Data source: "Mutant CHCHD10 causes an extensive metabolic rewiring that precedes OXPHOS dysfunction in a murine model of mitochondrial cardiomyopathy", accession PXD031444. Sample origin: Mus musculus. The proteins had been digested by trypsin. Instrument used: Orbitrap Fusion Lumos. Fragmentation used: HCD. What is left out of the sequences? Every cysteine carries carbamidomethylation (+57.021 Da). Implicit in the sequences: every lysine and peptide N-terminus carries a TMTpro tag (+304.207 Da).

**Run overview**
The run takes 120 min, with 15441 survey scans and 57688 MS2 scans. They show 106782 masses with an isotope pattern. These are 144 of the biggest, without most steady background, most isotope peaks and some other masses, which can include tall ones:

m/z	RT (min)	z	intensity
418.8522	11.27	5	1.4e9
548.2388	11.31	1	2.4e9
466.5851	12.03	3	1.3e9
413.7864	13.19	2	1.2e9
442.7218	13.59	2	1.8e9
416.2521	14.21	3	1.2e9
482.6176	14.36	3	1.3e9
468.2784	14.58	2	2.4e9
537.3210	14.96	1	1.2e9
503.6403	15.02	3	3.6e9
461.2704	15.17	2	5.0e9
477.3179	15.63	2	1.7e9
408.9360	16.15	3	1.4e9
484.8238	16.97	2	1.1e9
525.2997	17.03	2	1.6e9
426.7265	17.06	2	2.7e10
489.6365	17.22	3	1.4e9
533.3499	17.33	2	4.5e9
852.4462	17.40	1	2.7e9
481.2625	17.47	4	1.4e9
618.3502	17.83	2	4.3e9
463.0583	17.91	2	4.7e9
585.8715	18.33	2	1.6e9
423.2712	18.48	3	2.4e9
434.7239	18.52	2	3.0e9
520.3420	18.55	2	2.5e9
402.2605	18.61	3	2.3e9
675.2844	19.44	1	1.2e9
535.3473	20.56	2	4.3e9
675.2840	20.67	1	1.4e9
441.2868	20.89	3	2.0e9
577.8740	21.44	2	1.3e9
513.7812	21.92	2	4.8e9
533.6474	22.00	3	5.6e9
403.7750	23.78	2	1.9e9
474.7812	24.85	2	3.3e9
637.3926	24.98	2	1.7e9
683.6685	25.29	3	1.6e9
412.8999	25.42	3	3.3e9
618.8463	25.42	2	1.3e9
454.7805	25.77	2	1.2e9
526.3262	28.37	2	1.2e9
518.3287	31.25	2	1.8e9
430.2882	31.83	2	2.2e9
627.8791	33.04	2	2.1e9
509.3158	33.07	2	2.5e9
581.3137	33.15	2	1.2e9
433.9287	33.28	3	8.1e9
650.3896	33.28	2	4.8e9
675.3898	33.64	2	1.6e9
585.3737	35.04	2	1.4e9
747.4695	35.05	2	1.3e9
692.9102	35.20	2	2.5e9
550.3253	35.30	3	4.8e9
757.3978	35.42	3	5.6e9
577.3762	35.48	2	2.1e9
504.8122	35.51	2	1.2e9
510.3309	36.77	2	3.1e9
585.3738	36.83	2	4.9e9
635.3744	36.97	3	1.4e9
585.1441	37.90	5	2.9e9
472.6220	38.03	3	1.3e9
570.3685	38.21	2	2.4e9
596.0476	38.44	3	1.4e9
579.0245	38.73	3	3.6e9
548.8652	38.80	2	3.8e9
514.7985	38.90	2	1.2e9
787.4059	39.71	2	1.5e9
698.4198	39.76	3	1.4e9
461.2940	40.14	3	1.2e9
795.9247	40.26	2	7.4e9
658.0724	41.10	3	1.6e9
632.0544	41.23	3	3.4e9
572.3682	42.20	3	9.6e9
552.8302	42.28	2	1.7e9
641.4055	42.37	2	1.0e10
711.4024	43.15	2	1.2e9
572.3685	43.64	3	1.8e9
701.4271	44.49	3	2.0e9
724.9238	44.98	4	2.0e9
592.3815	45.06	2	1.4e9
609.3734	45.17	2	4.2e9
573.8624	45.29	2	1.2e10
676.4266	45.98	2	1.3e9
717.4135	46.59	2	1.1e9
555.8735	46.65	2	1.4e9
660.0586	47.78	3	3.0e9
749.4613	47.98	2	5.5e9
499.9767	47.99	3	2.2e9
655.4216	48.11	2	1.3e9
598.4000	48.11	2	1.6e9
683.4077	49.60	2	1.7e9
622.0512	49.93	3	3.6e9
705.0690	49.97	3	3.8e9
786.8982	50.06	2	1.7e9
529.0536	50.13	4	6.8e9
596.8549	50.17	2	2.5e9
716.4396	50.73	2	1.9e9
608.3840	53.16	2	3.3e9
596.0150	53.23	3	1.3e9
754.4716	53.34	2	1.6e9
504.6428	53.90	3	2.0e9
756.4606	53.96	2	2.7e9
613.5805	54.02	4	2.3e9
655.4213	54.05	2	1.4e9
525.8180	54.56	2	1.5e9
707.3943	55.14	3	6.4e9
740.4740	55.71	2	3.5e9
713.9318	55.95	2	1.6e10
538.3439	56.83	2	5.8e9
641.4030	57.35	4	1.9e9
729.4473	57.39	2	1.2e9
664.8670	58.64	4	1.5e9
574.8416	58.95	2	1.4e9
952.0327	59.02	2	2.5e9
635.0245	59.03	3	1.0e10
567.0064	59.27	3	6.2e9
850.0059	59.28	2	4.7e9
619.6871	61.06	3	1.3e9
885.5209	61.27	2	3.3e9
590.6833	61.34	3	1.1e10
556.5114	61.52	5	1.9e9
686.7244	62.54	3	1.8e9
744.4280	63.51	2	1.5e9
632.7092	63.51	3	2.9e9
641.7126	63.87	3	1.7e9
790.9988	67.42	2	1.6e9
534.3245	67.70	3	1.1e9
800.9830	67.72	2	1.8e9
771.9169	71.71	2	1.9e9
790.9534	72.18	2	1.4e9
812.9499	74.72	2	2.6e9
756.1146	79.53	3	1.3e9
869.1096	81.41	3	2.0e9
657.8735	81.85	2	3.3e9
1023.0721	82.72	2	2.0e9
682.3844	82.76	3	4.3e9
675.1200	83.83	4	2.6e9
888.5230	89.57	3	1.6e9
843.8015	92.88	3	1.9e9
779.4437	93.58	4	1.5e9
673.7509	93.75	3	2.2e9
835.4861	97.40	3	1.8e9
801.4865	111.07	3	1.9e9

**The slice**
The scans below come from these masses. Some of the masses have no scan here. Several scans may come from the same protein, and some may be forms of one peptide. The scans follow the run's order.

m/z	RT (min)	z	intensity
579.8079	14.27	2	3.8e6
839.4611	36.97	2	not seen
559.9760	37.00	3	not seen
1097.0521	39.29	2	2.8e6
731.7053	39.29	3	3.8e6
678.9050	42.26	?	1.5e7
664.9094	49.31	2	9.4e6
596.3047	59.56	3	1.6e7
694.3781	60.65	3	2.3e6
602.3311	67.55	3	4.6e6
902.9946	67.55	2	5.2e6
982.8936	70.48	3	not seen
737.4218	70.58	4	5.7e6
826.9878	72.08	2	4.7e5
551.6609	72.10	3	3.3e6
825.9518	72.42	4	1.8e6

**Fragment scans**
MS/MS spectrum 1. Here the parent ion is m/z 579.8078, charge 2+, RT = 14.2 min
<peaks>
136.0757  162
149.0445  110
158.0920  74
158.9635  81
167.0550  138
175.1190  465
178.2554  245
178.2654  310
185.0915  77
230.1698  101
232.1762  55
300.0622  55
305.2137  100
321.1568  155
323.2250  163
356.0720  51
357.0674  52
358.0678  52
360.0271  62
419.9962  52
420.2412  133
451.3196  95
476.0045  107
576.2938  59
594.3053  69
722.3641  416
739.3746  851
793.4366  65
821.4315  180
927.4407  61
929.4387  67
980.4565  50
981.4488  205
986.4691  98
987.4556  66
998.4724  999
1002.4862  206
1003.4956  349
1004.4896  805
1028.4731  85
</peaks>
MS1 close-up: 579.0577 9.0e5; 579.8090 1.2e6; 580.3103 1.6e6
Potential peptides:
1. DSSQVYR 0.95
Protein: Protein phosphatase 1 regulatory subunit 3A (Ppp1r3a, Q99MR9)
Peak annotations:
<peaks>
136.0757  162 Imm-Y
149.0445  110 none
158.0920  74 y1-NH3
158.9635  81 none
167.0550  138 none
175.1190  465 y1
178.2554  245 none
178.2654  310 none
185.0915  77 none
230.1698  101 none
232.1762  55 none
300.0622  55 none
305.2137  100 whole tag
321.1568  155 y2-NH3
323.2250  163 none
356.0720  51 none
357.0674  52 none
358.0678  52 none
360.0271  62 none
419.9962  52 none
420.2412  133 b1
451.3196  95 none
476.0045  107 none
576.2938  59 b3-H2O
594.3053  69 b3
722.3641  416 b4
739.3746  851 y6
793.4366  65 a5
821.4315  180 b5
927.4407  61 none
929.4387  67 none
980.4565  50 none
981.4488  205 none
986.4691  98 none
987.4556  66 none
998.4724  999 none
1002.4862  206 none
1003.4956  349 none
1004.4896  805 none
1028.4731  85 none
</peaks>

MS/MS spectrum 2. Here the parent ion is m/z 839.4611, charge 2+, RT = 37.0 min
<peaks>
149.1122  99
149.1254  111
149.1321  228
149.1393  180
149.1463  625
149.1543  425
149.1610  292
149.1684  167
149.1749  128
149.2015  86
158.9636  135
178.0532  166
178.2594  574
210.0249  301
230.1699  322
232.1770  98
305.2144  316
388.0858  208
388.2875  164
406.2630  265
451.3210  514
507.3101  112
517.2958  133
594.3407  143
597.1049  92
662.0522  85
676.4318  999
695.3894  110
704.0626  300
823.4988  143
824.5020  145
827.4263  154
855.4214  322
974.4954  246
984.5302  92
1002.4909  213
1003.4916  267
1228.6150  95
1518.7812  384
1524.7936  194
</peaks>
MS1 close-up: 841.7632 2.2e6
Potential peptides:
1. TTSTCFPQK 0.99
Protein: Protein phosphatase 1 regulatory subunit 3A (Ppp1r3a, Q99MR9)
Peak annotations:
<peaks>
149.1122  99 none
149.1254  111 none
149.1321  228 none
149.1393  180 none
149.1463  625 none
149.1543  425 none
149.1610  292 none
149.1684  167 none
149.1749  128 none
149.2015  86 none
158.9636  135 none
178.0532  166 none
178.2594  574 none
210.0249  301 none
230.1699  322 none
232.1770  98 none
305.2144  316 whole tag
388.0858  208 none
388.2875  164 none
406.2630  265 b1
451.3210  514 y1
507.3101  112 b2
517.2958  133 none
594.3407  143 b3
597.1049  92 none
662.0522  85 none
676.4318  999 y3
695.3894  110 b4
704.0626  300 none
823.4988  143 y4
824.5020  145 y4 13C
827.4263  154 a5
855.4214  322 b5
974.4954  246 a6
984.5302  92 none
1002.4909  213 b6
1003.4916  267 b6 13C
1228.6150  95 none
1518.7812  384 none
1524.7936  194 none
</peaks>

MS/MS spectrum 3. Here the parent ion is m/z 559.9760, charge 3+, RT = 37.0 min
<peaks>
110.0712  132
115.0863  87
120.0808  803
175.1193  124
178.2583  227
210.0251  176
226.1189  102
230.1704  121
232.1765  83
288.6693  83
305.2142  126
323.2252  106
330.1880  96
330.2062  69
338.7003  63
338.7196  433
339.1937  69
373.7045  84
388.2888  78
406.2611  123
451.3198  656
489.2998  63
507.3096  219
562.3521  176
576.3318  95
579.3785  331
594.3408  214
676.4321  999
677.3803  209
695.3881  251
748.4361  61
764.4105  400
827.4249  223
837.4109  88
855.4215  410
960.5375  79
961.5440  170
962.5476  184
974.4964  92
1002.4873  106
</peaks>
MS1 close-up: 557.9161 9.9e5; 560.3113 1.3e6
Same neutral mass as scan 2, in a different charge state and at about the same time. Recurring here: that scan's b1, b2, b3, b4, b5, b6, y1 and y3.
Potential peptides:
1. TTSTCFPQK 0.99
Protein: Protein phosphatase 1 regulatory subunit 3A (Ppp1r3a, Q99MR9)
Peak annotations:
<peaks>
110.0712  132 none
115.0863  87 none
120.0808  803 Imm-F
175.1193  124 none
178.2583  227 none
210.0251  176 none
226.1189  102 int PQ
230.1704  121 none
232.1765  83 none
288.6693  83 none
305.2142  126 whole tag
323.2252  106 none
330.1880  96 none
330.2062  69 y3-NH3++
338.7003  63 none
338.7196  433 y3++
339.1937  69 none
373.7045  84 none
388.2888  78 none
406.2611  123 b1
451.3198  656 y1
489.2998  63 b2-H2O
507.3096  219 b2
562.3521  176 y2-NH3
576.3318  95 b3-H2O
579.3785  331 y2
594.3408  214 b3
676.4321  999 y3
677.3803  209 b4-H2O
695.3881  251 b4
748.4361  61 none
764.4105  400 none
827.4249  223 a5
837.4109  88 b5-H2O
855.4215  410 b5
960.5375  79 none
961.5440  170 none
962.5476  184 none
974.4964  92 a6
1002.4873  106 b6
</peaks>

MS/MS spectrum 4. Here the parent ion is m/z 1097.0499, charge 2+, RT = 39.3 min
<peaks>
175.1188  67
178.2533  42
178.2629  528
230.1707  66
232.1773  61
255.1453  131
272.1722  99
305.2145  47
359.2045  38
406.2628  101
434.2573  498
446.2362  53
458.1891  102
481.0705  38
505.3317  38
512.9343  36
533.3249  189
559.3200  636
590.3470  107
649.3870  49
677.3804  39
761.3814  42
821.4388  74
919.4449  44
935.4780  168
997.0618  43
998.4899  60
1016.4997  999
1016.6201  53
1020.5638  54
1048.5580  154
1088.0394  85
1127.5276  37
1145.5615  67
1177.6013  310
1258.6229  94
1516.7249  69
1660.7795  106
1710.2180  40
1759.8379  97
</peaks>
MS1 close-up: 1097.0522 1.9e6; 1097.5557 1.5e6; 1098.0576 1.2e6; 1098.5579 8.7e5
Potential peptides:
1. EVGSGSNLEPGTSDLSSPR 0.99
Protein: Protein phosphatase 1 regulatory subunit 3A (Ppp1r3a, Q99MR9)
Peak annotations:
<peaks>
175.1188  67 y1
178.2533  42 none
178.2629  528 none
230.1707  66 none
232.1773  61 none
255.1453  131 y2-NH3
272.1722  99 y2
305.2145  47 whole tag
359.2045  38 y3
406.2628  101 a1
434.2573  498 b1
446.2362  53 y4
458.1891  102 int PGTSD
481.0705  38 none
505.3317  38 a2
512.9343  36 none
533.3249  189 b2
559.3200  636 y5
590.3470  107 b3
649.3870  49 a4
677.3804  39 b4
761.3814  42 y7
821.4388  74 b6
919.4449  44 y9
935.4780  168 b7
997.0618  43 none
998.4899  60 y10-H2O
1016.4997  999 y10
1016.6201  53 none
1020.5638  54 a8
1048.5580  154 b8
1088.0394  85 precursor-H2O++
1127.5276  37 y11-H2O
1145.5615  67 none
1177.6013  310 b9
1258.6229  94 y12
1516.7249  69 y15
1660.7795  106 y17
1710.2180  40 none
1759.8379  97 y18
</peaks>

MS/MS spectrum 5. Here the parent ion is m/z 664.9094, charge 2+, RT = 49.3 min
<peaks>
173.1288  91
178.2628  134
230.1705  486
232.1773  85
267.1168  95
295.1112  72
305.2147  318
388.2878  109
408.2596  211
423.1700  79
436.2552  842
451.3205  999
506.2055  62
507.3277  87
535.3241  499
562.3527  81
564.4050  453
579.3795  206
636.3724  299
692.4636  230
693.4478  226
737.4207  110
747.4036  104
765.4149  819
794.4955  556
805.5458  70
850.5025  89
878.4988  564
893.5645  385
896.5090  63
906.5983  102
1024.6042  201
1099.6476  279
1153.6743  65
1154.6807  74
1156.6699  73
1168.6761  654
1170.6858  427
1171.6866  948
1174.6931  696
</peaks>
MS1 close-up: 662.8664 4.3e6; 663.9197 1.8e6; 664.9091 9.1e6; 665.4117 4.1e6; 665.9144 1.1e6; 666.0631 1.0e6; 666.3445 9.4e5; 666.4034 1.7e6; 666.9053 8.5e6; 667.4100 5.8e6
Potential peptides: none found

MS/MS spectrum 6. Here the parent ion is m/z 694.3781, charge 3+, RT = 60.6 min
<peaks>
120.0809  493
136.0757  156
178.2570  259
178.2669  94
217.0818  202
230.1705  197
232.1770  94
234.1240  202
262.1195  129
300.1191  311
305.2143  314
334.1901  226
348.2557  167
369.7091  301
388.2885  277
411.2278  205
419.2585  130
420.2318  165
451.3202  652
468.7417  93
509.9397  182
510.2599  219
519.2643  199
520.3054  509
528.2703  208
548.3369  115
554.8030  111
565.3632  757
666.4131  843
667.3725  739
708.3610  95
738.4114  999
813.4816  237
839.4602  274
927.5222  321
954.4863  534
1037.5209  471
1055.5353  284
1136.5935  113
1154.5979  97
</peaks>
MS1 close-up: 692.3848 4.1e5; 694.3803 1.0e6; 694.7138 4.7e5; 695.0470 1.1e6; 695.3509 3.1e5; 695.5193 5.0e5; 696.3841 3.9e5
Potential peptides:
1. NTFATDTVNFTNK 0.99
Protein: Protein phosphatase 1 regulatory subunit 3A (Ppp1r3a, Q99MR9)
Peak annotations:
<peaks>
120.0809  493 Imm-F
136.0757  156 none
178.2570  259 none
178.2669  94 none
217.0818  202 int TD
230.1705  197 none
232.1770  94 none
234.1240  202 int NF-CO
262.1195  129 int NF
300.1191  311 none
305.2143  314 whole tag
334.1901  226 none
348.2557  167 none
369.7091  301 none
388.2885  277 none
411.2278  205 none
419.2585  130 b1
420.2318  165 none
451.3202  652 y1
468.7417  93 none
509.9397  182 none
510.2599  219 none
519.2643  199 none
520.3054  509 b2
528.2703  208 none
548.3369  115 y2-NH3
554.8030  111 none
565.3632  757 y2
666.4131  843 y3
667.3725  739 b3
708.3610  95 none
738.4114  999 b4
813.4816  237 y4
839.4602  274 b5
927.5222  321 y5
954.4863  534 b6
1037.5209  471 b7-H2O
1055.5353  284 b7
1136.5935  113 b8-H2O
1154.5979  97 b8
</peaks>

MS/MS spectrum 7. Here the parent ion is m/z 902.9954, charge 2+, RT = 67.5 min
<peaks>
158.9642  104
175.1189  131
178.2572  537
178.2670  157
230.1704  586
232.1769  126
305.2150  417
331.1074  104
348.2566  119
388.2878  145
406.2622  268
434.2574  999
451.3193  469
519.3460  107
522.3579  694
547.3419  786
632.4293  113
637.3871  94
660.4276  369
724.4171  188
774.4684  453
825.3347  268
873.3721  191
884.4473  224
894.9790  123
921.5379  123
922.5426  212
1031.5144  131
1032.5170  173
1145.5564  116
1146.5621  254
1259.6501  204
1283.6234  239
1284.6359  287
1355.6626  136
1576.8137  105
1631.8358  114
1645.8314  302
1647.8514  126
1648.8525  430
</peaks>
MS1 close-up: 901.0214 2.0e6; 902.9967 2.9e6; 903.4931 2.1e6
Potential peptides:
1. ELLNFCSDAK 0.99
Protein: Cerebral dopamine neurotrophic factor (Cdnf, Q8CC36)
Peak annotations:
<peaks>
158.9642  104 none
175.1189  131 none
178.2572  537 none
178.2670  157 none
230.1704  586 none
232.1769  126 none
305.2150  417 whole tag
331.1074  104 none
348.2566  119 none
388.2878  145 none
406.2622  268 a1
434.2574  999 b1
451.3193  469 y1
519.3460  107 a2
522.3579  694 y2
547.3419  786 b2
632.4293  113 a3
637.3871  94 y3
660.4276  369 b3
724.4171  188 y4
774.4684  453 b4
825.3347  268 none
873.3721  191 none
884.4473  224 y5
894.9790  123 none
921.5379  123 b5
922.5426  212 none
1031.5144  131 y6
1032.5170  173 none
1145.5564  116 y7
1146.5621  254 none
1259.6501  204 none
1283.6234  239 b8
1284.6359  287 b8 13C
1355.6626  136 none
1576.8137  105 none
1631.8358  114 none
1645.8314  302 none
1647.8514  126 none
1648.8525  430 none
</peaks>

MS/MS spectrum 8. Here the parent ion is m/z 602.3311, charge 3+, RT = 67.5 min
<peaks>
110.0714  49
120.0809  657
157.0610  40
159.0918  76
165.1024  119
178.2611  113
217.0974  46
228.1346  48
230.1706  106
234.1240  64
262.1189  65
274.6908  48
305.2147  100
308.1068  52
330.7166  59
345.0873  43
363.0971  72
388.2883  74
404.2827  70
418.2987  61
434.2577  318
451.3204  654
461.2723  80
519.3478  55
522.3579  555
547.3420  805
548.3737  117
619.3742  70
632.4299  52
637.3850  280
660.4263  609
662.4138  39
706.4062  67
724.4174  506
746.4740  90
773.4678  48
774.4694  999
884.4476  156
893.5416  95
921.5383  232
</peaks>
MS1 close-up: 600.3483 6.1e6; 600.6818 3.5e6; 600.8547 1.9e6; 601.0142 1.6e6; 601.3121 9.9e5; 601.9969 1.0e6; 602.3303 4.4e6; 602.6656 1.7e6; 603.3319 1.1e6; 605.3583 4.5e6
The same neutral mass as scan 7, in a different charge state and at about the same time. Shared peaks include that scan's b3, b4, b5, y1, y2, y3, y4 and y5.
Potential peptides:
1. ELLNFCSDAK 0.99
Protein: Cerebral dopamine neurotrophic factor (Cdnf, Q8CC36)
Peak annotations:
<peaks>
110.0714  49 none
120.0809  657 Imm-F
157.0610  40 none
159.0918  76 none
165.1024  119 none
178.2611  113 none
217.0974  46 none
228.1346  48 int LN
230.1706  106 none
234.1240  64 int NF-CO
262.1189  65 int NF
274.6908  48 none
305.2147  100 whole tag
308.1068  52 int FC
330.7166  59 none
345.0873  43 int CSD-H2O
363.0971  72 int CSD
388.2883  74 none
404.2827  70 none
418.2987  61 none
434.2577  318 b1
451.3204  654 y1
461.2723  80 none
519.3478  55 a2
522.3579  555 y2
547.3420  805 b2
548.3737  117 none
619.3742  70 y3-H2O
632.4299  52 a3
637.3850  280 y3
660.4263  609 b3
662.4138  39 none
706.4062  67 y4-H2O
724.4174  506 y4
746.4740  90 a4
773.4678  48 none
774.4694  999 b4
884.4476  156 y5
893.5416  95 a5
921.5383  232 b5
</peaks>

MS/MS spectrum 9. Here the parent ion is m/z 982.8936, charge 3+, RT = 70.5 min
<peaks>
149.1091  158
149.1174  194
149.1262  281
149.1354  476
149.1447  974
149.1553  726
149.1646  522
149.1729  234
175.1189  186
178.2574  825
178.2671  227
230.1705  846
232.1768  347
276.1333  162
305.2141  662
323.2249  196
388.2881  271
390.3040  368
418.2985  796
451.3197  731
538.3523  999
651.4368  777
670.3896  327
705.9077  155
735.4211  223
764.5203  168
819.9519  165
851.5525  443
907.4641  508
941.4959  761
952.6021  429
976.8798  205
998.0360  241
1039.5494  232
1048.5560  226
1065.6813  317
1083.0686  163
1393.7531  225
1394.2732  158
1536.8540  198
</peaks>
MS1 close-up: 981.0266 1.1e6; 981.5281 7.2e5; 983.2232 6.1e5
Potential peptides:
1. ISTEGDKANNQDLTSLLSK 0.99
Protein: Protein phosphatase 1 regulatory subunit 3A (Ppp1r3a, Q99MR9)
Peak annotations:
<peaks>
149.1091  158 none
149.1174  194 none
149.1262  281 none
149.1354  476 none
149.1447  974 none
149.1553  726 none
149.1646  522 none
149.1729  234 none
175.1189  186 none
178.2574  825 none
178.2671  227 none
230.1705  846 none
232.1768  347 none
276.1333  162 none
305.2141  662 whole tag
323.2249  196 none
388.2881  271 none
390.3040  368 a1
418.2985  796 b1
451.3197  731 y1
538.3523  999 y2
651.4368  777 y3
670.3896  327 b7++
705.9077  155 b8++
735.4211  223 b4
764.5203  168 y4
819.9519  165 b10++
851.5525  443 y5
907.4641  508 b6
941.4959  761 b12++
952.6021  429 y6
976.8798  205 precursor-H2O+++
998.0360  241 b13++
1039.5494  232 b14-H2O++
1048.5560  226 b14++
1065.6813  317 y7
1083.0686  163 b15-H2O++
1393.7531  225 none
1394.2732  158 none
1536.8540  198 y11
</peaks>

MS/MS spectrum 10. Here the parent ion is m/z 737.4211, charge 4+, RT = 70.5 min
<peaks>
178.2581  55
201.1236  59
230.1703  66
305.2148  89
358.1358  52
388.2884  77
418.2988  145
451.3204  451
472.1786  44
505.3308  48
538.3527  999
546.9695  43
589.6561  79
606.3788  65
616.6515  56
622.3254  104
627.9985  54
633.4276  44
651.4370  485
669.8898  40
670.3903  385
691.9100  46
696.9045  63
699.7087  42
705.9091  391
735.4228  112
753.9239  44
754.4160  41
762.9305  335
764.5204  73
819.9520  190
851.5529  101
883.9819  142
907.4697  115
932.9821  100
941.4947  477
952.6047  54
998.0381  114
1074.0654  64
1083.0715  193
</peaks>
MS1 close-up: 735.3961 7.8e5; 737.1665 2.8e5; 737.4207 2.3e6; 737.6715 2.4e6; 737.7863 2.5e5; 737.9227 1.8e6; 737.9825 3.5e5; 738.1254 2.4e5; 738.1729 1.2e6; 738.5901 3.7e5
The same neutral mass as scan 9, at another charge and at about the same time. Recurring here: scan 9's b12++, b13++, y1, y2, y3, y4, y5 and y6.
Potential peptides:
1. ISTEGDKANNQDLTSLLSK 0.99
Protein: Protein phosphatase 1 regulatory subunit 3A (Ppp1r3a, Q99MR9)
Peak annotations:
<peaks>
178.2581  55 none
201.1236  59 int SL
230.1703  66 none
305.2148  89 whole tag
358.1358  52 int NQD
388.2884  77 none
418.2988  145 b1
451.3204  451 y1
472.1786  44 int NNQD
505.3308  48 b2
538.3527  999 y2
546.9695  43 none
589.6561  79 none
606.3788  65 b3
616.6515  56 none
622.3254  104 none
627.9985  54 none
633.4276  44 y3-H2O
651.4370  485 y3
669.8898  40 none
670.3903  385 b7++
691.9100  46 none
696.9045  63 b8-H2O++
699.7087  42 none
705.9091  391 b8++
735.4228  112 b4
753.9239  44 b9-H2O++
754.4160  41 b9-NH3++
762.9305  335 b9++
764.5204  73 y4
819.9520  190 b10++
851.5529  101 y5
883.9819  142 b11++
907.4697  115 b6
932.9821  100 b12-NH3++
941.4947  477 b12++
952.6047  54 y6
998.0381  114 b13++
1074.0654  64 none
1083.0715  193 b15-H2O++
</peaks>

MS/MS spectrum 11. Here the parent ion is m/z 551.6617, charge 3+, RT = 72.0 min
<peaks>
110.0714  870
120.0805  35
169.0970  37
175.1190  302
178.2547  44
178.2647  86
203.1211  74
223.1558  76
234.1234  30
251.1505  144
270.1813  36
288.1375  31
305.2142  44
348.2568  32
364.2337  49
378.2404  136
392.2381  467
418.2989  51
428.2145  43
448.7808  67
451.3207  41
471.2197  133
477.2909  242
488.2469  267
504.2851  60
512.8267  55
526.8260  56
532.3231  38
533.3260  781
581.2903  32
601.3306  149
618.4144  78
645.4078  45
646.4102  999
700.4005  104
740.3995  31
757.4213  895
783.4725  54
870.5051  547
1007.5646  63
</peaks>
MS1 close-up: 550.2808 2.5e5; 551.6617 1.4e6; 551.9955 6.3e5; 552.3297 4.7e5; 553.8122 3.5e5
Potential peptides:
1. LDLHLGVLPTDR 0.99
Protein: Protein phosphatase 1 regulatory subunit 3A (Ppp1r3a, Q99MR9)
Peak annotations:
<peaks>
110.0714  870 Imm-H
120.0805  35 none
169.0970  37 none
175.1190  302 y1
178.2547  44 none
178.2647  86 none
203.1211  74 none
223.1558  76 int LH-CO
234.1234  30 none
251.1505  144 int LH
270.1813  36 int LGV
288.1375  31 none
305.2142  44 whole tag
348.2568  32 none
364.2337  49 int LHL
378.2404  136 none
392.2381  467 b4++
418.2989  51 b1
428.2145  43 none
448.7808  67 b5++
451.3207  41 none
471.2197  133 y4-NH3
477.2909  242 b6++
488.2469  267 y4
504.2851  60 y9++
512.8267  55 none
526.8260  56 b7++
532.3231  38 none
533.3260  781 b2
581.2903  32 none
601.3306  149 y5
618.4144  78 a3
645.4078  45 none
646.4102  999 b3
700.4005  104 y6
740.3995  31 y7-NH3
757.4213  895 y7
783.4725  54 b4
870.5051  547 y8
1007.5646  63 y9
</peaks>

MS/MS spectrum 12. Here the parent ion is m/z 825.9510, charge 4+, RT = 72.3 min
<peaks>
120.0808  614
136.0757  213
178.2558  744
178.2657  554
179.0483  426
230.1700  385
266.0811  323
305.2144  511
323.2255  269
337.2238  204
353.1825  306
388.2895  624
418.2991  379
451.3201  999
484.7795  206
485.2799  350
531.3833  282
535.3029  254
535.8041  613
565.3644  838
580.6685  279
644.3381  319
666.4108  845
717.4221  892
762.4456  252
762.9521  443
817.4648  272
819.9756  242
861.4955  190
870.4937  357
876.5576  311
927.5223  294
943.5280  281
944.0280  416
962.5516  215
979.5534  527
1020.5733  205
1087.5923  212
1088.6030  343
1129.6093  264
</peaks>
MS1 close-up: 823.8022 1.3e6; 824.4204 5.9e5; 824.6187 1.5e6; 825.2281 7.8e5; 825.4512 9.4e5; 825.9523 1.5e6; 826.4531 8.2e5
Compared with scan 6, the neutral mass is about 1219.66 Da heavier. Shared peaks include scan 6's y1, y2, y3 and y5.
Potential peptides:
1. LITSQDEKN[Deamidated]TFATDTVNFTNK 0.90
Protein: Protein phosphatase 1 regulatory subunit 3A (Ppp1r3a, Q99MR9)
Peak annotations:
<peaks>
120.0808  614 Imm-F
136.0757  213 none
178.2558  744 none
178.2657  554 none
179.0483  426 none
230.1700  385 none
266.0811  323 none
305.2144  511 whole tag
323.2255  269 none
337.2238  204 none
353.1825  306 none
388.2895  624 none
418.2991  379 b1
451.3201  999 y1
484.7795  206 none
485.2799  350 none
531.3833  282 b2
535.3029  254 none
535.8041  613 none
565.3644  838 y2
580.6685  279 none
644.3381  319 none
666.4108  845 y3
717.4221  892 none
762.4456  252 b8++
762.9521  443 b8++ 13C
817.4648  272 none
819.9756  242 b9++
861.4955  190 b10-H2O++
870.4937  357 b10++
876.5576  311 none
927.5223  294 y5
943.5280  281 none
944.0280  416 b11++
962.5516  215 b6
979.5534  527 b12++
1020.5733  205 none
1087.5923  212 b14++
1088.6030  343 none
1129.6093  264 none
</peaks>

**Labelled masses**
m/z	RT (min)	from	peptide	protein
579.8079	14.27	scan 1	DSSQVYR	Ppp1r3a
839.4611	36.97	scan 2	TTSTCFPQK	Ppp1r3a
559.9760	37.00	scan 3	TTSTCFPQK	Ppp1r3a
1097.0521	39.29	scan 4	EVGSGSNLEPGTSDLSSPR	Ppp1r3a
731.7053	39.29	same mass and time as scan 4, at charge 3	EVGSGSNLEPGTSDLSSPR	Ppp1r3a
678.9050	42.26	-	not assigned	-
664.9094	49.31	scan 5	not assigned	-
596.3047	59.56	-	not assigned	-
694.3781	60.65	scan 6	NTFATDTVNFTNK	Ppp1r3a
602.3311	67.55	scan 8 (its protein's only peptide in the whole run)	ELLNFCSDAK	Cdnf (rests on one peptide)
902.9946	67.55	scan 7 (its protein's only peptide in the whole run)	ELLNFCSDAK	Cdnf (rests on one peptide)
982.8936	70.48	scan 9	ISTEGDKANNQDLTSLLSK	Ppp1r3a
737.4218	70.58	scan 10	ISTEGDKANNQDLTSLLSK	Ppp1r3a
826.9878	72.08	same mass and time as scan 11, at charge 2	LDLHLGVLPTDR	Ppp1r3a
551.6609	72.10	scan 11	LDLHLGVLPTDR	Ppp1r3a
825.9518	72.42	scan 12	LITSQDEKN[Deamidated]TFATDTVNFTNK	Ppp1r3a

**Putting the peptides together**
- Scans 1, 2, 3, 4, 6, 9, 10, 11 and 12: 7 peptides of Protein phosphatase 1 regulatory subunit 3A (Ppp1r3a, Q99MR9). These scans cover residues 329-349, 535-553, 578-596, 799-807, 839-850 and 888-894 of its 1089 residues.